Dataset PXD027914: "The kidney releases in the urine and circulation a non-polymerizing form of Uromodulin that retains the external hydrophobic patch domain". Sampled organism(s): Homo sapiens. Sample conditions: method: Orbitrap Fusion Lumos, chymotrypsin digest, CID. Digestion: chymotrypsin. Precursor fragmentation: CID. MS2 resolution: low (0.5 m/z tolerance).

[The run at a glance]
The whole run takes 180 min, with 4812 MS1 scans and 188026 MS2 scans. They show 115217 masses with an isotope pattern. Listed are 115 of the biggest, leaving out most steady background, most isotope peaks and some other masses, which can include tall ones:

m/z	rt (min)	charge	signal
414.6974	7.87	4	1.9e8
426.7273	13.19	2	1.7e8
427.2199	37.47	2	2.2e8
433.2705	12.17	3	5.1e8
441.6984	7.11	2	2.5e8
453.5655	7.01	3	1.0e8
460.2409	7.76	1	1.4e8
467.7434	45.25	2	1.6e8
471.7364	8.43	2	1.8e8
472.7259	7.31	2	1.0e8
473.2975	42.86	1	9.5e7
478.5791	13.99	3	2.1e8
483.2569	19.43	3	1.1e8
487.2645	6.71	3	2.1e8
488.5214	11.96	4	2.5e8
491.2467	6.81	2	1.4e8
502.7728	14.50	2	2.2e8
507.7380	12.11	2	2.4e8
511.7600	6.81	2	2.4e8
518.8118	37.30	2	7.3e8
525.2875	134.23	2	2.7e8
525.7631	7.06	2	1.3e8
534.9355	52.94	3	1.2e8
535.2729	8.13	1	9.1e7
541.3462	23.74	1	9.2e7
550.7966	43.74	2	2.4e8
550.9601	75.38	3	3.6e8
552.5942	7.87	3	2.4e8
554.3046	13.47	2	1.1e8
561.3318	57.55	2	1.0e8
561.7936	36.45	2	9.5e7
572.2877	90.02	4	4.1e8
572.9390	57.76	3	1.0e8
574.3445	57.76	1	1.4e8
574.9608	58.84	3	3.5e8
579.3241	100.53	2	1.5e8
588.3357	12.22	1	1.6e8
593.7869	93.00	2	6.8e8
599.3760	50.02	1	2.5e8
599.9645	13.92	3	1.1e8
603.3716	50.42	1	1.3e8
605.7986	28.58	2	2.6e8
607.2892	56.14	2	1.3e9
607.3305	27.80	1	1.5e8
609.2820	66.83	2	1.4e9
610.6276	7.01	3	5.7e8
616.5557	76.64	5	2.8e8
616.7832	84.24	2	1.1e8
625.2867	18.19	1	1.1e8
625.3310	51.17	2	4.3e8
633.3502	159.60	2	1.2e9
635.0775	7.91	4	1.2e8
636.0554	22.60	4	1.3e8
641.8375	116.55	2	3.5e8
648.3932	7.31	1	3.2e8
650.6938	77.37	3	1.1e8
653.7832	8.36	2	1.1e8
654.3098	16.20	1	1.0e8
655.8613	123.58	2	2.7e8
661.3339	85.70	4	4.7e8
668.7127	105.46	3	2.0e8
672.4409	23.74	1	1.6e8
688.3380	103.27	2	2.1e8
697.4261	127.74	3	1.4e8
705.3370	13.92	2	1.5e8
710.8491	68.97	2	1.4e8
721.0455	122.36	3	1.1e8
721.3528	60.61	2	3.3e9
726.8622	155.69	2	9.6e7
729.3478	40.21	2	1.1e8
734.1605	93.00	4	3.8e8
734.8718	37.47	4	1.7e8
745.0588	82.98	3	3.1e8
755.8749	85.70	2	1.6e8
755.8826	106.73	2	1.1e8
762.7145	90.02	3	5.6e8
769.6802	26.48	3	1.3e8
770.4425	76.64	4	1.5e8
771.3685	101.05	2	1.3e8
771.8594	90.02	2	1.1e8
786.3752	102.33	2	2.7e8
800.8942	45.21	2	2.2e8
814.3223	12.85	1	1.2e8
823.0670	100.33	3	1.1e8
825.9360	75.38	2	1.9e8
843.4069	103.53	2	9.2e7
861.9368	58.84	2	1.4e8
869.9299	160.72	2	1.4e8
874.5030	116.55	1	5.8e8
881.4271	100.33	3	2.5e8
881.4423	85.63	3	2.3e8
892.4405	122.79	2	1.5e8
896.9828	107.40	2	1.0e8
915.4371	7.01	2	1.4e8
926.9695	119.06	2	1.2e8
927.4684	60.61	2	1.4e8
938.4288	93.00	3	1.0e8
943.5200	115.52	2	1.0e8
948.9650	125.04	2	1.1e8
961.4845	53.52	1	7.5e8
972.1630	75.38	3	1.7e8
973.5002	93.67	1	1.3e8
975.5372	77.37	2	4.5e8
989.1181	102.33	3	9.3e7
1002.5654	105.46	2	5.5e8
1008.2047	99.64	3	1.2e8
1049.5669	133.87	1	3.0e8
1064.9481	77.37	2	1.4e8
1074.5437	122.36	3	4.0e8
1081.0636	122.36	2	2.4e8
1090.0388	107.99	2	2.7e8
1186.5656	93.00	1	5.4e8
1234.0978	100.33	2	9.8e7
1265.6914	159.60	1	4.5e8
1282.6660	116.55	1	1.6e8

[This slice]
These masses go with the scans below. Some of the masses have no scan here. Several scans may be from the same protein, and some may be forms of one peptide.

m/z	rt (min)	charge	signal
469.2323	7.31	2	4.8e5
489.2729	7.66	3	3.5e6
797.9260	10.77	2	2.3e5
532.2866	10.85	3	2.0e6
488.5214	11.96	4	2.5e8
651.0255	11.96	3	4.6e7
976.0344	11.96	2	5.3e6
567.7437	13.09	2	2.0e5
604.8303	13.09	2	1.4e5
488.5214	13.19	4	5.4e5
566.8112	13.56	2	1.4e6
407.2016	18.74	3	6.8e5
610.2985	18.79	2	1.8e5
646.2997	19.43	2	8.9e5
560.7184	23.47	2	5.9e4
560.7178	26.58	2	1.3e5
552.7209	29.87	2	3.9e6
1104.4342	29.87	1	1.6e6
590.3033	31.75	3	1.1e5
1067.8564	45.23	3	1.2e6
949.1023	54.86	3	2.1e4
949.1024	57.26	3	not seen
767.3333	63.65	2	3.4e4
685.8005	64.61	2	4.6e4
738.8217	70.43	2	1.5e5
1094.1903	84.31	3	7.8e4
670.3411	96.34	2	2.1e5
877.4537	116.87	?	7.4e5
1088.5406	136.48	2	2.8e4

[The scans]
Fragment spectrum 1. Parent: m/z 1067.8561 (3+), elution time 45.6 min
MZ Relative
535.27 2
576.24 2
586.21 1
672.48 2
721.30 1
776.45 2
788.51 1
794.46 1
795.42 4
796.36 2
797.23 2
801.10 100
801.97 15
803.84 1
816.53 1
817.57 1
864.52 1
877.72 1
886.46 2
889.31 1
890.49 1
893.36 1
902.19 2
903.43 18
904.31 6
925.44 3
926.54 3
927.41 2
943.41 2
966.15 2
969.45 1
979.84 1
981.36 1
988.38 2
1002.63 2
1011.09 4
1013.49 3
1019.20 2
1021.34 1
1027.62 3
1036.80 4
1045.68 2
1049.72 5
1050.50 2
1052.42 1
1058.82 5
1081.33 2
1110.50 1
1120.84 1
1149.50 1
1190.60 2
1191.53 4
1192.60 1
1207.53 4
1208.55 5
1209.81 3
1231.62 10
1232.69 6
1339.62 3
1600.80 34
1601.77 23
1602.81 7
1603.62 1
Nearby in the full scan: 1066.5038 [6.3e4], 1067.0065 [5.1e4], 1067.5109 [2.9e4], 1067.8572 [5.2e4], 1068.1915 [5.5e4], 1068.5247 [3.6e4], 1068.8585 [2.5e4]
Candidate peptides: {"NGTVIGPGKTVM(+15.99)IDVCTTCRCMVQVGVISGF": "40%", "SSEYQSRMLEKKELQKWDFIHMIQM(+15.99)": "10%"}
More than one sequence is compatible with the scan.
Protein: von Willebrand factor (VWF, P04275), if the peptide is right
What each peak is, taking the likeliest candidate: 1036.80: y10, 1600.80: y15, 801.10: y15²⁺, 1011.09: y29³⁺, 925.44: b10

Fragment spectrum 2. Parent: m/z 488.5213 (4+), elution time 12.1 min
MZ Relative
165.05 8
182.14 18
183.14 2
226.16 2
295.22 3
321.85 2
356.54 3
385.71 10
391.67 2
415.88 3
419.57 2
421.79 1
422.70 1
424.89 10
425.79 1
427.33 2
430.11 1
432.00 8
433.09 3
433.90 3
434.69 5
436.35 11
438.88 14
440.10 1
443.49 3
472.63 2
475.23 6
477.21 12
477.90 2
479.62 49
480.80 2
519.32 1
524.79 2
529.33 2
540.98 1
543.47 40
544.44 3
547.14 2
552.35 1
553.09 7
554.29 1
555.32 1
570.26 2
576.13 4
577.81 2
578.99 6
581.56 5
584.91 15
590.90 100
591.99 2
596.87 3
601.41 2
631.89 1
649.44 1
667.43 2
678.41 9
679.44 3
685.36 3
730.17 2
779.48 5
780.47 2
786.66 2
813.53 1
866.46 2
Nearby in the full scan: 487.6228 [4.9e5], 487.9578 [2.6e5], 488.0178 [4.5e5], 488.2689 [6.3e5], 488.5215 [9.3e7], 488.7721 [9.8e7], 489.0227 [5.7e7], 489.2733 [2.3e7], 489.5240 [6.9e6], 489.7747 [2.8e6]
Candidate peptides: {"RVTERTVDKSTGKPTLY": "99%"}
Protein: Immunoglobulin mu heavy chain (P0DOX6)
What each peak is: 182.14: y1, 295.22: y2, 678.41: y6, 779.48: y7, 433.90: y8²⁺, 479.62: b8²⁺, 543.47: b9²⁺, 590.90: b16³⁺, 475.23: y4-H2O, 424.89: y8-H2O²⁺, 385.71: b10-H2O³⁺, 584.91: b16-H2O³⁺, 679.44: y6 isotope, 780.47: y7 isotope

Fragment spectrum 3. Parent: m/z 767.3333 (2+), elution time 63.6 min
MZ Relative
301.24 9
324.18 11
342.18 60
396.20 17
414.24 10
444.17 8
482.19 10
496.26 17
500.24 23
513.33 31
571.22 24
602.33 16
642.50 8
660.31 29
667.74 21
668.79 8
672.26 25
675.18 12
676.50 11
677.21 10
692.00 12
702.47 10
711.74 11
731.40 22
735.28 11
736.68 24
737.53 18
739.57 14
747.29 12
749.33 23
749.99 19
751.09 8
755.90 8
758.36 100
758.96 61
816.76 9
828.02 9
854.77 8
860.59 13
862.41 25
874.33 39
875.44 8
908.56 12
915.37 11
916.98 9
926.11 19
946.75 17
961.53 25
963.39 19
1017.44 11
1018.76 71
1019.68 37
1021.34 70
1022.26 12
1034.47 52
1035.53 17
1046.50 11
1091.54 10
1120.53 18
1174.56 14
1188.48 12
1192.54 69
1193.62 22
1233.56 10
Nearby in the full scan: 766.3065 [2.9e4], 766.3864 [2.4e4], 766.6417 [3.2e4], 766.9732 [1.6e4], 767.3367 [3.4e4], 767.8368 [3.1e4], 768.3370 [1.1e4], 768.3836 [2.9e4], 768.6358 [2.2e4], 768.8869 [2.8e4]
Candidate peptides: {"NVSLVM(+15.99)SDTAGTC(+57.02)Y": "99%"}
Protein: Immunoglobulin mu heavy chain (P0DOX6)
What each peak is: 342.18: y2, 500.24: y4, 571.22: y5, 672.26: y6, 874.33: y8, 1021.34: y9, 1120.53: y10, 1233.56: y11, 301.24: b3, 414.24: b4, 513.33: b5, 660.31: b6, 747.29: b7, 862.41: b8, 963.39: b9, 1034.47: b10, 1091.54: b11, 1192.54: b12, 324.18: y2-H2O, 482.19: y4-H2O, 396.20: b4-H2O, 496.26: b5-NH3, 1017.44: b10-NH3, 1174.56: b12-H2O, 758.36: prec-H2O²⁺, 875.44: y8 isotope, 1022.26: y9 isotope, 1035.53: b10 isotope, 1193.62: b12 isotope

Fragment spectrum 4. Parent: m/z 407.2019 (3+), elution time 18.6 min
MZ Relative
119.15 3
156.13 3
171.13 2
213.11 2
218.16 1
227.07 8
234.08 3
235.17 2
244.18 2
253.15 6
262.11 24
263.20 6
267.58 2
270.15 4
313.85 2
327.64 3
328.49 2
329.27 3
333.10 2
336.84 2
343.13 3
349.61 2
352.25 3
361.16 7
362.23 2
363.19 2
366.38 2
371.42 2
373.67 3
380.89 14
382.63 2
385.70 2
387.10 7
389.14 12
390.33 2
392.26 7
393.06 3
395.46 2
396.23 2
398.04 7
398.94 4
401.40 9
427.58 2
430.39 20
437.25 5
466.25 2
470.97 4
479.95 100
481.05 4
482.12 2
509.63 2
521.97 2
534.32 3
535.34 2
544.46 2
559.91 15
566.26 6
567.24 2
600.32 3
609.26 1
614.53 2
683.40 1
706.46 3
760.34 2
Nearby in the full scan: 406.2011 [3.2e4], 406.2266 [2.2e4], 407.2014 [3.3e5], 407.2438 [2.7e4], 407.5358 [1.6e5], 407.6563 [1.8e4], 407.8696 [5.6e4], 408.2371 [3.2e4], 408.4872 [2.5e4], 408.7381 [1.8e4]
Candidate peptides: {"TC(+57.02)VVGHEALPH": "99%"}
What each peak is: 156.13: y1, 253.15: y2, 437.25: y4, 566.26: y5, 352.25: y6²⁺, 380.89: y7²⁺, 430.39: y8²⁺, 479.95: y9²⁺, 559.91: y10²⁺, 262.11: b2, 361.16: b3, 327.64: b6²⁺, 392.26: b7²⁺, 234.08: a2, 401.40: prec-H2O³⁺, 567.24: y5 isotope

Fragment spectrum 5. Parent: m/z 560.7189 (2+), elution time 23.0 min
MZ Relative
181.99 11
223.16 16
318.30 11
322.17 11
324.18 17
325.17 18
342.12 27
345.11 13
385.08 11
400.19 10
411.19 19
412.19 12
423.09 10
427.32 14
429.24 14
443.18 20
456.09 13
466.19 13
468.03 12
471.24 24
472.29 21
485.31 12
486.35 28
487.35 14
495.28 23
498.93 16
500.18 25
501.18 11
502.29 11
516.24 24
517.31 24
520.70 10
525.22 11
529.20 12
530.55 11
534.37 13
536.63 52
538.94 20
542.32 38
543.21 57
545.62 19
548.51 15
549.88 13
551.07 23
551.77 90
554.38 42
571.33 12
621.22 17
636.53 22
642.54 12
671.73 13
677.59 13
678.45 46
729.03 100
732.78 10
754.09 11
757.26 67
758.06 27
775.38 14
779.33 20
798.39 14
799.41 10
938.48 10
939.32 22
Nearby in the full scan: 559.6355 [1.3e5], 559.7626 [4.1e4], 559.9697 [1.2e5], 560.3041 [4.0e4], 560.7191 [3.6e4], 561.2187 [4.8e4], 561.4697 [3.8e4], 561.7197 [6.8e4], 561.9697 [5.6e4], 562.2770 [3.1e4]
Against scan 3, the neutral mass is about 413.23 Da lighter. The peaks in common include that scan's y2, y4 and y5. Moved by the same mass: that scan's b10 to 621.22 (b6 here), b11 to 678.45 (b7 here), b12 to 779.33 (b8 here).
Candidate peptides: {"VM(+15.99)SDTAGTC(+57.02)Y": "70%", "IM(+15.99)SDTGGTC(+57.02)Y": "30%"}
More than one sequence is compatible with the scan.
Protein: Immunoglobulin mu heavy chain (P0DOX6), if the peptide is right
What each peak is, taking the likeliest candidate: 181.99: y1, 342.12: y2, 443.18: y3, 500.18: y4, 571.33: y5, 621.22: b6, 678.45: b7, 779.33: b8, 939.32: b9, 551.77: prec-H2O²⁺, 501.18: y4 isotope

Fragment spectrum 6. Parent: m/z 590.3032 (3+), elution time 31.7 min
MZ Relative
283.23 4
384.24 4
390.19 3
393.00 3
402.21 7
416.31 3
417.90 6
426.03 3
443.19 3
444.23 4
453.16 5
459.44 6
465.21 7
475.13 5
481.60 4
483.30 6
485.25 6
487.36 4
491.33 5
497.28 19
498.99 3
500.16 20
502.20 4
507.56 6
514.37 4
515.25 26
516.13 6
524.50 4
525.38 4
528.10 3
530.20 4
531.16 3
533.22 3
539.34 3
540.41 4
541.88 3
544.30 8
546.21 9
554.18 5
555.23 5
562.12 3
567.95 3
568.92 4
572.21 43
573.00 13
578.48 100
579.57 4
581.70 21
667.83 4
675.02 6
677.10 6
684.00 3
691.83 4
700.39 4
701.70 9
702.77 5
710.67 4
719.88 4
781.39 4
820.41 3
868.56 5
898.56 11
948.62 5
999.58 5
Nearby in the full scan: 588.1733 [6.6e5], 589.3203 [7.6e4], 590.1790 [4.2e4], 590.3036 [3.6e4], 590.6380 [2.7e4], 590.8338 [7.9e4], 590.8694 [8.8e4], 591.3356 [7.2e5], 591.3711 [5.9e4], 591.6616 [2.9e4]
Candidate peptides: no confident match

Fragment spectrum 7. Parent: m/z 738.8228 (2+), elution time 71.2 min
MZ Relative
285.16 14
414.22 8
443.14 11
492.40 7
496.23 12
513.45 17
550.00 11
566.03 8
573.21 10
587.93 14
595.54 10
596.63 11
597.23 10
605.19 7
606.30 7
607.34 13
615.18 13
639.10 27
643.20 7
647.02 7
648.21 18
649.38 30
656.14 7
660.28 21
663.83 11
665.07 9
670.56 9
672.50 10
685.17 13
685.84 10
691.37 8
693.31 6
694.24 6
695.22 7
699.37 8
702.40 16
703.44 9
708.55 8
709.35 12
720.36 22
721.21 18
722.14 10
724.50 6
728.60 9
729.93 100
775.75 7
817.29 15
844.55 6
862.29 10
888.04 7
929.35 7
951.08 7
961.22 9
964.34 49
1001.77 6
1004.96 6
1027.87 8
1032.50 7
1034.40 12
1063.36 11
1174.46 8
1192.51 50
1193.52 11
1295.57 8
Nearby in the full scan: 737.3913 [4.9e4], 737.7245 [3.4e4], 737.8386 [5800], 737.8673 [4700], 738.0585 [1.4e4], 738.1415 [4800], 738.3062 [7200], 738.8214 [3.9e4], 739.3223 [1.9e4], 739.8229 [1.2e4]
Relative to scan 3, the neutral mass is about 57.02 Da lighter. The peaks in common include that scan's b4, b6, b8, b10 and b12. Moved by the same mass: scan 3's y2 to 285.16, y4 to 443.14, y6 to 615.18, y8 to 817.29, y9 to 964.34.
Candidate peptides: {"NVSLVM(+15.99)SDTAGTCY": "99%"}
Protein: Immunoglobulin mu heavy chain (P0DOX6)
What each peak is: 285.16: y2, 443.14: y4, 615.18: y6, 817.29: y8, 964.34: y9, 1063.36: y10, 414.22: b4, 660.28: b6, 862.29: b8, 1034.40: b10, 1192.51: b12, 1295.57: b13, 597.23: y6-H2O, 496.23: b5-NH3, 643.20: b6-NH3, 1174.46: b12-H2O, 729.93: prec-H2O²⁺, 1193.52: b12 isotope

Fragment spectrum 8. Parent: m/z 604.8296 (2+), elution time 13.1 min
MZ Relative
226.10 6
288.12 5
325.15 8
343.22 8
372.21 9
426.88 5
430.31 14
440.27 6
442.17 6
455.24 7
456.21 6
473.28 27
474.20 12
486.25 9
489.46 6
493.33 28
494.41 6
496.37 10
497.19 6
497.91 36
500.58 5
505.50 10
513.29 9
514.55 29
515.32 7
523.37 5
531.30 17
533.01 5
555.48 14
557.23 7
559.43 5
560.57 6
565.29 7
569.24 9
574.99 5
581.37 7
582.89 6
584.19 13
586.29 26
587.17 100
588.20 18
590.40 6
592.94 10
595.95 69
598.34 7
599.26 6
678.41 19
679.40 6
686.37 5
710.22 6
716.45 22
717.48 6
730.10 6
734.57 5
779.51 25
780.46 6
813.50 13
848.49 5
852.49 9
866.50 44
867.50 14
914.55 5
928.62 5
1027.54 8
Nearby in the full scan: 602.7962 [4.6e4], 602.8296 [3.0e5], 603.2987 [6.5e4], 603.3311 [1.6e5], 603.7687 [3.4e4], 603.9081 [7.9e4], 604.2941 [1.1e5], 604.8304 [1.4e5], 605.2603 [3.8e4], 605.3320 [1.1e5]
Candidate peptides: {"VDKSTGKPTLY": "99%"}
Protein: Immunoglobulin mu heavy chain (P0DOX6)
What each peak is: 493.33: y4, 678.41: y6, 779.51: y7, 866.50: y8, 497.91: y9²⁺, 555.48: y10²⁺, 343.22: b3, 430.31: b4, 531.30: b5, 716.45: b7, 813.50: b8, 914.55: b9, 1027.54: b10, 514.55: b10²⁺, 848.49: y8-H2O, 325.15: b3-H2O, 513.29: b5-H2O, 595.95: prec-H2O²⁺, 494.41: y4 isotope, 679.40: y6 isotope, 717.48: b7 isotope, 780.46: y7 isotope, 867.50: y8 isotope

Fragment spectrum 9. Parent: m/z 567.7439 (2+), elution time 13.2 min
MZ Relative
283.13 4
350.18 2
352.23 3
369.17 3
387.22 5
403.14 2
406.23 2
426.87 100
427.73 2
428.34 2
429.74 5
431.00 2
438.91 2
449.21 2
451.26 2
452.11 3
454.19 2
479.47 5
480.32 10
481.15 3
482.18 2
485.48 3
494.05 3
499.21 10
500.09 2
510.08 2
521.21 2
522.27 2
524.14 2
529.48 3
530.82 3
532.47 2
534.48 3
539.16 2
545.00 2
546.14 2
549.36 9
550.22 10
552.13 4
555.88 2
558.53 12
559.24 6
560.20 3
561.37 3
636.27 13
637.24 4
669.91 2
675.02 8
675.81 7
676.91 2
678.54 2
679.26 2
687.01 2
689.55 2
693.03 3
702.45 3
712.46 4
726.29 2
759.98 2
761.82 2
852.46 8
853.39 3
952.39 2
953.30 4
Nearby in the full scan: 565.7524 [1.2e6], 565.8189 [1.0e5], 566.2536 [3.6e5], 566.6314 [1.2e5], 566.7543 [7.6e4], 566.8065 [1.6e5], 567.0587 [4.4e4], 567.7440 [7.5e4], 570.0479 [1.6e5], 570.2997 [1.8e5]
Candidate peptides: unassigned

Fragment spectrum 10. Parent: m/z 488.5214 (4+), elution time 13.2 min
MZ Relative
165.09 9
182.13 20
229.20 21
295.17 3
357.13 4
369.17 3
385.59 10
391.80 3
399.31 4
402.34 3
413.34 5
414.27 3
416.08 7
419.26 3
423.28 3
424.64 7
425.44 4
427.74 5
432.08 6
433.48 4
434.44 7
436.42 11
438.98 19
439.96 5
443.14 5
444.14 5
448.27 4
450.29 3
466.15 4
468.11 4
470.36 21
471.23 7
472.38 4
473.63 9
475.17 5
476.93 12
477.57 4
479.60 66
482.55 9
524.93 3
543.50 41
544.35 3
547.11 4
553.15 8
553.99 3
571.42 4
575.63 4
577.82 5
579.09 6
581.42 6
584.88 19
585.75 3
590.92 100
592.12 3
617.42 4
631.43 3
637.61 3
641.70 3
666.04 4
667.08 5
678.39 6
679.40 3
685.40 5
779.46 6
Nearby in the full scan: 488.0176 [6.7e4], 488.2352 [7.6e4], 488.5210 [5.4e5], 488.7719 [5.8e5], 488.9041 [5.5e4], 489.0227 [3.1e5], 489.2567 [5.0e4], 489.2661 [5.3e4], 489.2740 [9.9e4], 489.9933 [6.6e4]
Same precursor as scan 2. The peaks in common include scan 2's b8²⁺, b9²⁺, b16³⁺, y1, y2, y6 and y7.
Candidate peptides: {"RVTERTVDKSTGKPTLY": "99%"}
Protein: Immunoglobulin mu heavy chain (P0DOX6)
What each peak is: 182.13: y1, 295.17: y2, 678.39: y6, 779.46: y7, 479.60: b8²⁺, 543.50: b9²⁺, 590.92: b16³⁺, 470.36: b8-H2O²⁺, 679.40: y6 isotope

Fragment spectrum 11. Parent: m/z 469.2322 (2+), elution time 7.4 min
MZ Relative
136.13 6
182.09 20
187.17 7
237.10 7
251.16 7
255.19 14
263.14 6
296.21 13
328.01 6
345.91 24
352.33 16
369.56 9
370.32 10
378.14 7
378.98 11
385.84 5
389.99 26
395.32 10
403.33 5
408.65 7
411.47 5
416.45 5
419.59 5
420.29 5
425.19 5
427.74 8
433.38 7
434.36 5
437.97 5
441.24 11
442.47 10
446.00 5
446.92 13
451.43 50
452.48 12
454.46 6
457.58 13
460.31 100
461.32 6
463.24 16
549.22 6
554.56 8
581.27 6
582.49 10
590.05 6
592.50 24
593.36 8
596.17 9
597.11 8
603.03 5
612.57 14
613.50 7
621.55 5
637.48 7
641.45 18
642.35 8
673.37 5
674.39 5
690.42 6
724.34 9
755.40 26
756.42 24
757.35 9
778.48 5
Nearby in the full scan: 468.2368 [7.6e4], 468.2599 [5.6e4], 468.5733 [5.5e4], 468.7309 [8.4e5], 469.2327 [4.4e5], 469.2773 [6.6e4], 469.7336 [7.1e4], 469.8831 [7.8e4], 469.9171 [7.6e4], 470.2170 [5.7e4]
Candidate peptides: no reliable match

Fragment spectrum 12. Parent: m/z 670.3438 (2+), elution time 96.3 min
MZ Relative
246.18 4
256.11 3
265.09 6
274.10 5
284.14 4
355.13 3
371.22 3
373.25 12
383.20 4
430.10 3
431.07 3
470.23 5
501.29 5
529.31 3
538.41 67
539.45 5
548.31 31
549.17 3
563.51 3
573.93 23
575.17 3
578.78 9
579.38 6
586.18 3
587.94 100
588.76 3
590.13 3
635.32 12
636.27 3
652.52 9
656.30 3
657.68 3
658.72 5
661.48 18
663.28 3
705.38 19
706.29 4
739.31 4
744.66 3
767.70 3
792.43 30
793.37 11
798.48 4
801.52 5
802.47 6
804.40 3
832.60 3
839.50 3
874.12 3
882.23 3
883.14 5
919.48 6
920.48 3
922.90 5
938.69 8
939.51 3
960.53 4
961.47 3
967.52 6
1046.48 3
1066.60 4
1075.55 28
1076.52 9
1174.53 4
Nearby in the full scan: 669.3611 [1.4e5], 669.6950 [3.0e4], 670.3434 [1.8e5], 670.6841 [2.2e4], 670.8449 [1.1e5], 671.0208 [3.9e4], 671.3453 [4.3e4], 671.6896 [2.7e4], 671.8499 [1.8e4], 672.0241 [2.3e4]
Candidate peptides: {"C(+57.02)LVKGFSPADVF": "90%"}
What each peak is: 265.09: y2, 548.31: y5, 635.32: y6, 839.50: y8, 967.52: y9, 1066.60: y10, 274.10: b2, 373.25: b3, 501.29: b4, 705.38: b6, 792.43: b7, 960.53: b9, 1075.55: b10, 538.41: b10²⁺, 1174.53: b11, 587.94: b11²⁺, 256.11: b2-H2O, 355.13: b3-H2O, 578.78: b11-H2O²⁺, 246.18: a2, 661.48: prec-H2O²⁺, 549.17: y5 isotope, 636.27: y6 isotope, 706.29: b6 isotope, 793.37: b7 isotope, 961.47: b9 isotope, 1076.52: b10 isotope

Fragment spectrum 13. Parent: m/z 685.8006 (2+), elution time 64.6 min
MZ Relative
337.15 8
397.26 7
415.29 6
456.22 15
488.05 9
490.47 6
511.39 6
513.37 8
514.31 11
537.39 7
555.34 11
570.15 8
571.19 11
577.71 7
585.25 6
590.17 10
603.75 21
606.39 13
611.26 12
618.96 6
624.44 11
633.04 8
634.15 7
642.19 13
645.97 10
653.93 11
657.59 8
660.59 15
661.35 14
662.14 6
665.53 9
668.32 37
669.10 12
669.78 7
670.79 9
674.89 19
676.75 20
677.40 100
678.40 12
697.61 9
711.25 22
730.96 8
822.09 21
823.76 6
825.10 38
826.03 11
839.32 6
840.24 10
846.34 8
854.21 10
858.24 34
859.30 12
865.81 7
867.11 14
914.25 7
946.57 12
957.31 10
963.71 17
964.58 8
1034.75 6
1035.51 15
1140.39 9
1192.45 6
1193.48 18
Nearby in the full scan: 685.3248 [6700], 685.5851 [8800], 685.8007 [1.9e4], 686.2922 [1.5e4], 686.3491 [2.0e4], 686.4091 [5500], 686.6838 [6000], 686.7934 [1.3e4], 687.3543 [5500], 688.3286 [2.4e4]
Compared with scan 7, the neutral mass is about 106.04 Da lighter. Recurring here: that scan's b6, b10 and b12. Moved by the same mass: scan 7's y4 to 337.15 (y3 here), y8 to 711.25 (y7 here), y9 to 858.24 (y8 here), y10 to 957.31 (y9 here).
Candidate peptides: {"NVSLVM(+15.99)SDTAGTC(+57.02)": "99%"}
Protein: Immunoglobulin mu heavy chain (P0DOX6)
What each peak is: 337.15: y3, 624.44: y6, 711.25: y7, 858.24: y8, 957.31: y9, 513.37: b5, 660.59: b6, 963.71: b9, 1034.75: b10, 1192.45: b12, 606.39: y6-H2O, 397.26: b4-NH3, 946.57: b9-NH3, 676.75: prec-H2O²⁺, 859.30: y8 isotope, 964.58: b9 isotope

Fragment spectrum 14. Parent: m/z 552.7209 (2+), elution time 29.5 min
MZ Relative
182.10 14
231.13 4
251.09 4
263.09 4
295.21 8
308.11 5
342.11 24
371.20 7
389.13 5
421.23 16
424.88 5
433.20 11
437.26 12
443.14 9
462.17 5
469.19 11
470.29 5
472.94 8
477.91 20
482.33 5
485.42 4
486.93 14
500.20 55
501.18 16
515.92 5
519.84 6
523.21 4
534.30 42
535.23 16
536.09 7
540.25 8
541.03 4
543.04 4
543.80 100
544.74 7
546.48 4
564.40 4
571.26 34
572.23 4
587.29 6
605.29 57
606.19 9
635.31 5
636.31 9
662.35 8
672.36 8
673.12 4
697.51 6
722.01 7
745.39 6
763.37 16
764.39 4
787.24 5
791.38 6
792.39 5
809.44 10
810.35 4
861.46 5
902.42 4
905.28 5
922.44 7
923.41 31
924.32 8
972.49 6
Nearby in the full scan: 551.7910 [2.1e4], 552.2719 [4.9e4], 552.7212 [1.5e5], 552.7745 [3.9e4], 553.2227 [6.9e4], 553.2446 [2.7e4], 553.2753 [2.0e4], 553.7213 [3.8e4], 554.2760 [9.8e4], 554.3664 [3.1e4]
Compared with scan 3, the neutral mass is about 429.22 Da lighter. Recurring here: that scan's y2, y4, y5 and y6. Shifted by that mass: that scan's b6 to 231.13 (b2 here), b8 to 433.20 (b4 here), b9 to 534.30 (b5 here), b10 to 605.29 (b6 here), b11 to 662.35 (b7 here).
Candidate peptides: {"VMSDTAGTC(+57.02)Y": "99%"}
Protein: Immunoglobulin mu heavy chain (P0DOX6)
What each peak is: 182.10: y1, 342.11: y2, 443.14: y3, 500.20: y4, 571.26: y5, 672.36: y6, 787.24: y7, 231.13: b2, 433.20: b4, 534.30: b5, 605.29: b6, 662.35: b7, 763.37: b8, 923.41: b9, 587.29: b6-H2O, 745.39: b8-H2O, 543.80: prec-H2O²⁺, 501.18: y4 isotope, 535.23: b5 isotope, 572.23: y5 isotope, 606.19: b6 isotope, 764.39: b8 isotope, 924.32: b9 isotope

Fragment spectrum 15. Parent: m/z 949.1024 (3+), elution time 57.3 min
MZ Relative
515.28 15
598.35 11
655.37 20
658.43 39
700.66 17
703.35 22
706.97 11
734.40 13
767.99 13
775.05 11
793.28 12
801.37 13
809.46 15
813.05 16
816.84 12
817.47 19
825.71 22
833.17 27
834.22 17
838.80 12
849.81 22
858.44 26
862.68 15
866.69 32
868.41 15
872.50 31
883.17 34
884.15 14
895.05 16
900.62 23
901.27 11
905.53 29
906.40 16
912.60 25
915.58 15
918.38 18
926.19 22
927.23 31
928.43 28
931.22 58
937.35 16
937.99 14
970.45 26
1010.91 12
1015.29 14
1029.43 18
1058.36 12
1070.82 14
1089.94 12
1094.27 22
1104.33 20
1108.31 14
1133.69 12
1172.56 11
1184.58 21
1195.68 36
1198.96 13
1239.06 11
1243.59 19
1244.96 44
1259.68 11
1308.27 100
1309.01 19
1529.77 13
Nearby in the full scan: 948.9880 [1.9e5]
Candidate peptides: {"KIDGSEQRDGVLDSVTDQDSKDSTYS": "35%", "DDPEVQFSWFVDDVEVHTAQTQPR": "20%"}
More than one sequence is compatible with the scan.
What each peak is, taking the likeliest candidate: 1244.96: y23²⁺, 1029.43: b9, 515.28: b9²⁺, 1239.06: b23²⁺

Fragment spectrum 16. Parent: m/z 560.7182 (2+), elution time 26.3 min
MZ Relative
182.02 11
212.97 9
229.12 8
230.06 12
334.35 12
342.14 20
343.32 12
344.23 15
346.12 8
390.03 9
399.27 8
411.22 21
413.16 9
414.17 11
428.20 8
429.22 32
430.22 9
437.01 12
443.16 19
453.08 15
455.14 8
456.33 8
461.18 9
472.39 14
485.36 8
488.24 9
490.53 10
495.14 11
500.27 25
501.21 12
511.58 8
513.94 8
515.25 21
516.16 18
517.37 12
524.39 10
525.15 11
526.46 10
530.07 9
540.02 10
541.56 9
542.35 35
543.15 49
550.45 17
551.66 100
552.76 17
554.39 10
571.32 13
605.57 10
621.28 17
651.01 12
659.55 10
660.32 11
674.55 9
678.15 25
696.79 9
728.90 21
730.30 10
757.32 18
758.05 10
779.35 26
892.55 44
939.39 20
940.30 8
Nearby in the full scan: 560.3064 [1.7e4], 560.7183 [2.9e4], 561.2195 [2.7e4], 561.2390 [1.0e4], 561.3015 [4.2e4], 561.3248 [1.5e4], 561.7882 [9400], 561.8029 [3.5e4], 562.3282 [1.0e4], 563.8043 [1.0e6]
Relative to scan 14, the neutral mass is about 15.99 Da heavier. Shared peaks include scan 14's y1, y2, y3, y4 and y5. Moved by the same mass: that scan's b6 to 621.28, b8 to 779.35, b9 to 939.39.
Candidate peptides: {"VM(+15.99)SDTAGTC(+57.02)Y": "95%"}
Protein: Immunoglobulin mu heavy chain (P0DOX6)
What each peak is: 182.02: y1, 342.14: y2, 443.16: y3, 500.27: y4, 571.32: y5, 621.28: b6, 779.35: b8, 939.39: b9, 229.12: b2-H2O, 660.32: b7-H2O, 551.66: prec-H2O²⁺, 940.30: b9 isotope

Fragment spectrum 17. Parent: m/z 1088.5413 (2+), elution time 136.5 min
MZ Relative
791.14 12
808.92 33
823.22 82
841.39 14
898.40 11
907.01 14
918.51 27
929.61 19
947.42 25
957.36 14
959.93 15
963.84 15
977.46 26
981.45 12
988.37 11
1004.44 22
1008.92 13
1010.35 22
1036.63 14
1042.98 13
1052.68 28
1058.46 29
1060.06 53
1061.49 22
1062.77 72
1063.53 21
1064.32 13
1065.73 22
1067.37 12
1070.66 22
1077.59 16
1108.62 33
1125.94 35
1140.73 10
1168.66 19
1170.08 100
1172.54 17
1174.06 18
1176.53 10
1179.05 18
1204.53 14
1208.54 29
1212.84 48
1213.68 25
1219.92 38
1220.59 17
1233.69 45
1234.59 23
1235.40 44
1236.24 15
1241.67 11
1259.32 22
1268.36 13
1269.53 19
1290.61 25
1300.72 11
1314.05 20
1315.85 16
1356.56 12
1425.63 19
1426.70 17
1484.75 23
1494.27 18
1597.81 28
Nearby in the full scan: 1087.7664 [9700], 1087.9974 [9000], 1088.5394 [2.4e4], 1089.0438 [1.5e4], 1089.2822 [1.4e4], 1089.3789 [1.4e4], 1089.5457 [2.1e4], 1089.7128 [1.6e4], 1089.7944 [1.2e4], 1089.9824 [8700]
Candidate peptides: {"SLVDVMQREGGPSQIGDALGF": "99%"}
Protein: von Willebrand factor (VWF, P04275)
What each peak is: 1004.44: y10, 1061.49: y11, 929.61: b8, 1058.46: b9, 1172.54: b11, 1269.53: b12, 1356.56: b13, 1484.75: b14, 1597.81: b15

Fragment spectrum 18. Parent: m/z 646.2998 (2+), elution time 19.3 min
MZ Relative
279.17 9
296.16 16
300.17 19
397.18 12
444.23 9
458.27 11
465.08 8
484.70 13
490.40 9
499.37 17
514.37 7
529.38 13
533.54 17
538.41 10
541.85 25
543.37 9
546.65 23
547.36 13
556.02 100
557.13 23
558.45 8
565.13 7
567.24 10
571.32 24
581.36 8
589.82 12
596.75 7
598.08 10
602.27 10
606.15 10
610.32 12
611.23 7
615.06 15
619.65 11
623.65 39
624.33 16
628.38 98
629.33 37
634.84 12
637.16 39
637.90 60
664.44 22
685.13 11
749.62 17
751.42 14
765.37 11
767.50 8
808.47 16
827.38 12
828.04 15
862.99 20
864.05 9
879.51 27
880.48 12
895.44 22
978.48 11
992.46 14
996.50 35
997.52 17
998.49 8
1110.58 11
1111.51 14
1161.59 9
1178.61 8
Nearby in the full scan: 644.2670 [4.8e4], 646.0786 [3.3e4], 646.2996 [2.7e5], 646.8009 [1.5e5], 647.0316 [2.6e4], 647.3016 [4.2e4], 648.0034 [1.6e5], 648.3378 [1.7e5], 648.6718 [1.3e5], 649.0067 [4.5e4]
Candidate peptides: {"IGEINHSGSTNY": "99%"}
Protein: Immunoglobulin heavy variable 4-34 (IGHV4-34, P06331)
What each peak is: 296.16: y2, 397.18: y3, 628.38: y6, 765.37: y7, 879.51: y8, 992.46: y9, 1178.61: y11, 589.82: y11²⁺, 300.17: b3, 664.44: b6, 751.42: b7, 808.47: b8, 895.44: b9, 996.50: b10, 1110.58: b11, 556.02: b11²⁺, 279.17: y2-NH3, 610.32: y6-H2O, 978.48: b10-H2O, 499.37: a5, 637.16: prec-H2O²⁺, 629.33: y6 isotope, 880.48: y8 isotope, 997.52: b10 isotope

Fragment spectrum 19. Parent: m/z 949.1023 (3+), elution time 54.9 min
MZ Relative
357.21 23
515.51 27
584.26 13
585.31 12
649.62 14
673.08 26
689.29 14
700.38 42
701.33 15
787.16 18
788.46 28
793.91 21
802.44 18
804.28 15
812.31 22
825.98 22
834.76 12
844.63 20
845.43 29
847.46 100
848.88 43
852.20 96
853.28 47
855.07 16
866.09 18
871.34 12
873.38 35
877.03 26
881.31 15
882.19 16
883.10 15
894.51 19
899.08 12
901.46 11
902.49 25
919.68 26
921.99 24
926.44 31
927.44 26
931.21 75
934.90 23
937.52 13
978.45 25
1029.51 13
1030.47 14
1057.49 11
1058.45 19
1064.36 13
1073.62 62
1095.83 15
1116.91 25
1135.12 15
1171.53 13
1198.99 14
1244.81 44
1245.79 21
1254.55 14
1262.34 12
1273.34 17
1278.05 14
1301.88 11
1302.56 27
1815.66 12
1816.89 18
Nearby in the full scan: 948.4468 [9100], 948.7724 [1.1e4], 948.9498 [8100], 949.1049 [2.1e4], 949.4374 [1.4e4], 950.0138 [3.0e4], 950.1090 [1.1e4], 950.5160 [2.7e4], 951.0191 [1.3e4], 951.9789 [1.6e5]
Candidate peptides: {"KIDGSEQRDGVLDSVTDQDSKDSTYS": "90%"}
What each peak is: 700.38: y6, 787.16: y7, 902.49: y8, 1030.47: y9, 1816.89: y17, 1244.81: y23²⁺, 1302.56: y24²⁺, 357.21: b3, 1029.51: b9, 515.51: b9²⁺, 1073.62: b20²⁺, 701.33: y6 isotope

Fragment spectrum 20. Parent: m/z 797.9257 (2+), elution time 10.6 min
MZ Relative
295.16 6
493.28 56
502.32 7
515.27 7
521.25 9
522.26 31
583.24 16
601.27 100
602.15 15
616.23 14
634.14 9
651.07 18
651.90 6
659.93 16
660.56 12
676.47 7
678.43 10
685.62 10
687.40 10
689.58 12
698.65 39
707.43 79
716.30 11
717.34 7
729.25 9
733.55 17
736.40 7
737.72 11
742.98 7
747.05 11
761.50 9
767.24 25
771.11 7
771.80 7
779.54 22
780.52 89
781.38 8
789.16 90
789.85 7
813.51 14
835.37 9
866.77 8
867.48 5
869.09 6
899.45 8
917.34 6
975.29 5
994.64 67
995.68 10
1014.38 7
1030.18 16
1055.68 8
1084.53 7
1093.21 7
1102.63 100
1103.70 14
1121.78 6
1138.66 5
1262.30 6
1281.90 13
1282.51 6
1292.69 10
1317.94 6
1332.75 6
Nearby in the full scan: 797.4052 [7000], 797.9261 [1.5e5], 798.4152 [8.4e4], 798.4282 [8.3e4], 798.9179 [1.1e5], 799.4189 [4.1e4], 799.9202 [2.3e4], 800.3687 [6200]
Against scan 2, this peptide measures about 356.22 Da lighter. Recurring here: scan 2's y2, y6 and y7.
Candidate peptides: {"ERTVDKSTGKPTLY": "98%"}
Protein: Immunoglobulin mu heavy chain (P0DOX6)
What each peak is: 295.16: y2, 493.28: y4, 678.43: y6, 779.54: y7, 994.64: y9, 733.55: y13²⁺, 601.27: b5, 1102.63: b10, 651.07: b12²⁺, 707.43: b13²⁺, 761.50: y7-H2O, 1292.69: y12-NH3, 583.24: b5-H2O, 899.45: b8-H2O, 1084.53: b10-H2O, 789.16: prec-H2O²⁺, 602.15: b5 isotope, 995.68: y9 isotope, 1103.70: b10 isotope

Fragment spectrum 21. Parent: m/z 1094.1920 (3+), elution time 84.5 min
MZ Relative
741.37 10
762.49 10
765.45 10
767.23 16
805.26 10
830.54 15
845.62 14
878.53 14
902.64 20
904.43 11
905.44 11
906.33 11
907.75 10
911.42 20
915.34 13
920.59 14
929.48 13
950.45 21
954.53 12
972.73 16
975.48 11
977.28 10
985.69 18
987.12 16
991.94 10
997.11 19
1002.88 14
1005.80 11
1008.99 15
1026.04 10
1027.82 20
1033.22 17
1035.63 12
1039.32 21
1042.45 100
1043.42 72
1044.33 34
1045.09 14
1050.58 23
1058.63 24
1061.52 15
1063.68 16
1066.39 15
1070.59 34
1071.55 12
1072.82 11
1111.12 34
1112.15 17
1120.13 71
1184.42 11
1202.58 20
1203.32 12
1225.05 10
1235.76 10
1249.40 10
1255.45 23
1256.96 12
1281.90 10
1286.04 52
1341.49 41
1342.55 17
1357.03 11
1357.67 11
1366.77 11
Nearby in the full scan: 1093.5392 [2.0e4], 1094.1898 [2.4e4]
Candidate peptides: {"TVQRPGQTC(+57.02)QPILEEQC(+57.02)LVPDSSHC(+57.02)QVL picked at isotope +1": "40%", "TVQRPGQTC(+57.02)QPILEEQ(+0.98)C(+57.02)LVPDSSHC(+57.02)QVL": "5%"}
Deamidation and a 13C precursor both add about 1 Da.
Protein: von Willebrand factor (VWF, P04275), if the peptide is right
What each peak is, taking the likeliest candidate: 830.54: y7, 1042.45: y9, 1366.77: b12, 1043.42: y9 isotope

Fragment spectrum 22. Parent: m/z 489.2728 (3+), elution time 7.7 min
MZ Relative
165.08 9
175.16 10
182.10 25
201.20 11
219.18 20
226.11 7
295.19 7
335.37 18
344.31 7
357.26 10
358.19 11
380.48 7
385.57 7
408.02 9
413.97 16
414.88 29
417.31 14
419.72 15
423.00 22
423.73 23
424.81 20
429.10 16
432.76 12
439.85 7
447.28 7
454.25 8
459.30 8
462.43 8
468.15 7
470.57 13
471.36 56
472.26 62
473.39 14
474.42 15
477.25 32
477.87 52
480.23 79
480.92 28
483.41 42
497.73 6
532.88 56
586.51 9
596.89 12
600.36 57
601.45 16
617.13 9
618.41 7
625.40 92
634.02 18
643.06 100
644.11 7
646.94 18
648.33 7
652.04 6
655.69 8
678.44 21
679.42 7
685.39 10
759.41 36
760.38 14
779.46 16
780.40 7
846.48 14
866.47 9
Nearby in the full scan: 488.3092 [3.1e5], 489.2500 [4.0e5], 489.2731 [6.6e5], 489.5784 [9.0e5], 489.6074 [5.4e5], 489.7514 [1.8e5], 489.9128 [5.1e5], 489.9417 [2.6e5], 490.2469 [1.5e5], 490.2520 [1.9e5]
Against scan 20, the neutral mass is about 129.04 Da lighter. The peaks in common include that scan's y2, y6 and y7. Moved by the same mass, divided by the ion's charge: scan 20's b5 to 472.26 (b4 here), b12²⁺ to 586.51 (b11²⁺ here), b13²⁺ to 643.06 (b12²⁺ here).
Candidate peptides: {"RTVDKSTGKPTLY": "99%"}
Protein: Immunoglobulin mu heavy chain (P0DOX6)
What each peak is: 182.10: y1, 295.19: y2, 678.44: y6, 779.46: y7, 866.47: y8, 497.73: y9²⁺, 357.26: b3, 472.26: b4, 600.36: b5, 344.31: b6²⁺, 586.51: b11²⁺, 643.06: b12²⁺, 454.25: b4-H2O, 335.37: b6-H2O²⁺, 634.02: b12-H2O²⁺, 483.41: prec-H2O³⁺, 473.39: b4 isotope, 601.45: b5 isotope, 679.42: y6 isotope, 780.40: y7 isotope

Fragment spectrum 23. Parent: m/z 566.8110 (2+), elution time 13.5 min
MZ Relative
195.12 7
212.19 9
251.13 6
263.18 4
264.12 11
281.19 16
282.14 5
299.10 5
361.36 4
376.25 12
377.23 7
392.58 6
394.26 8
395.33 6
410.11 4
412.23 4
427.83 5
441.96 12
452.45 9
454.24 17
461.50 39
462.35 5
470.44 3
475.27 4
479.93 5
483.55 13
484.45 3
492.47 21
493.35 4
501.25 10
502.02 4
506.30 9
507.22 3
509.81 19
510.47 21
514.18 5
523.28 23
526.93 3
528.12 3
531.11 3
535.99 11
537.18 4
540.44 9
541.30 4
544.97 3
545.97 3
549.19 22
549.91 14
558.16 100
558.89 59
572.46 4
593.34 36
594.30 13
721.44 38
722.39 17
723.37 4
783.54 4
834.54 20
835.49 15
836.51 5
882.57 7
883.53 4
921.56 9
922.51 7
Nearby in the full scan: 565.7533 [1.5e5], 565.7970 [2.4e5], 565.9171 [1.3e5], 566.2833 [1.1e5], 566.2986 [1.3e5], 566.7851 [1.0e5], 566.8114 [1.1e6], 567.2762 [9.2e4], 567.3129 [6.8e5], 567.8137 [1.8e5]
Candidate peptides: {"NPSLKSRVTM": "99%"}
Protein: Immunoglobulin heavy variable 4-28 (IGHV4-28, A0A0C4DH34)
What each peak is: 251.13: y2, 506.30: y4, 593.34: y5, 721.44: y6, 361.36: y6²⁺, 834.54: y7, 921.56: y8, 461.50: y8²⁺, 509.81: y9²⁺, 212.19: b2, 299.10: b3, 412.23: b4, 540.44: b5, 783.54: b7, 882.57: b8, 441.96: b8²⁺, 492.47: b9²⁺, 452.45: y8-H2O²⁺, 195.12: b2-NH3, 281.19: b3-H2O, 394.26: b4-H2O, 523.28: b5-NH3, 558.16: prec-H2O²⁺, 507.22: y4 isotope, 541.30: b5 isotope, 594.30: y5 isotope, 722.39: y6 isotope, 883.53: b8 isotope, 922.51: y8 isotope

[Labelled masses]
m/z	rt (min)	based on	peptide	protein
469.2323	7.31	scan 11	unknown	-
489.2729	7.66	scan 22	RTVDKSTGKPTLY	Immunoglobulin mu heavy chain (P0DOX6)
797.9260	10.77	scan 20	ERTVDKSTGKPTLY	Immunoglobulin mu heavy chain (P0DOX6)
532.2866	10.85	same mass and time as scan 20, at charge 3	ERTVDKSTGKPTLY	Immunoglobulin mu heavy chain (P0DOX6)
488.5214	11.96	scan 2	RVTERTVDKSTGKPTLY	Immunoglobulin mu heavy chain (P0DOX6)
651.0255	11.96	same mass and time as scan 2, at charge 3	RVTERTVDKSTGKPTLY	Immunoglobulin mu heavy chain (P0DOX6)
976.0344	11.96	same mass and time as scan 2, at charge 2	RVTERTVDKSTGKPTLY	Immunoglobulin mu heavy chain (P0DOX6)
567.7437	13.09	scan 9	unknown	-
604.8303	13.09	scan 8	VDKSTGKPTLY	Immunoglobulin mu heavy chain (P0DOX6)
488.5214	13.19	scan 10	RVTERTVDKSTGKPTLY	Immunoglobulin mu heavy chain (P0DOX6)
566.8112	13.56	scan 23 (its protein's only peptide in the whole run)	NPSLKSRVTM	IGHV4-28 (rests on one peptide)
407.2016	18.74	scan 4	TC(+57.02)VVGHEALPH	-
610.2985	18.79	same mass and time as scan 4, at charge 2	TC(+57.02)VVGHEALPH	-
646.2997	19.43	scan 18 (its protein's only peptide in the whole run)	IGEINHSGSTNY	IGHV4-34 (rests on one peptide)
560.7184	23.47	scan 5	VM(+15.99)SDTAGTC(+57.02)Y (uncertain)	Immunoglobulin mu heavy chain (P0DOX6), if the peptide is right
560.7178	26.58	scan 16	VM(+15.99)SDTAGTC(+57.02)Y	Immunoglobulin mu heavy chain (P0DOX6)
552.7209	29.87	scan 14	VMSDTAGTC(+57.02)Y	Immunoglobulin mu heavy chain (P0DOX6)
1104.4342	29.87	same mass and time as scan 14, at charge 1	VMSDTAGTC(+57.02)Y	Immunoglobulin mu heavy chain (P0DOX6)
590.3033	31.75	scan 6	unknown	-
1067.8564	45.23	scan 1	NGTVIGPGKTVM(+15.99)IDVCTTCRCMVQVGVISGF (only a guess)	VWF, if the peptide is right
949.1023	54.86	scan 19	KIDGSEQRDGVLDSVTDQDSKDSTYS	-
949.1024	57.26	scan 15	KIDGSEQRDGVLDSVTDQDSKDSTYS (only a guess)	-
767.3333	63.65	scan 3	NVSLVM(+15.99)SDTAGTC(+57.02)Y	Immunoglobulin mu heavy chain (P0DOX6)
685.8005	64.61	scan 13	NVSLVM(+15.99)SDTAGTC(+57.02)	Immunoglobulin mu heavy chain (P0DOX6)
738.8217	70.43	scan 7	NVSLVM(+15.99)SDTAGTCY	Immunoglobulin mu heavy chain (P0DOX6)
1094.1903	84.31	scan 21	TVQRPGQTC(+57.02)QPILEEQC(+57.02)LVPDSSHC(+57.02)QVL picked at isotope +1 (only a guess)	VWF, if the peptide is right
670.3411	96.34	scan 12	C(+57.02)LVKGFSPADVF	-
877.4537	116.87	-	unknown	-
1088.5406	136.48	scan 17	SLVDVMQREGGPSQIGDALGF	VWF

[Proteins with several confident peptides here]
- Scans 2, 3, 7, 8, 10, 13, 14, 16, 20 and 22: 7 peptides of Immunoglobulin mu heavy chain (P0DOX6). These scans cover residues 546-576 of its 576 residues. Scan 5 may belong here too.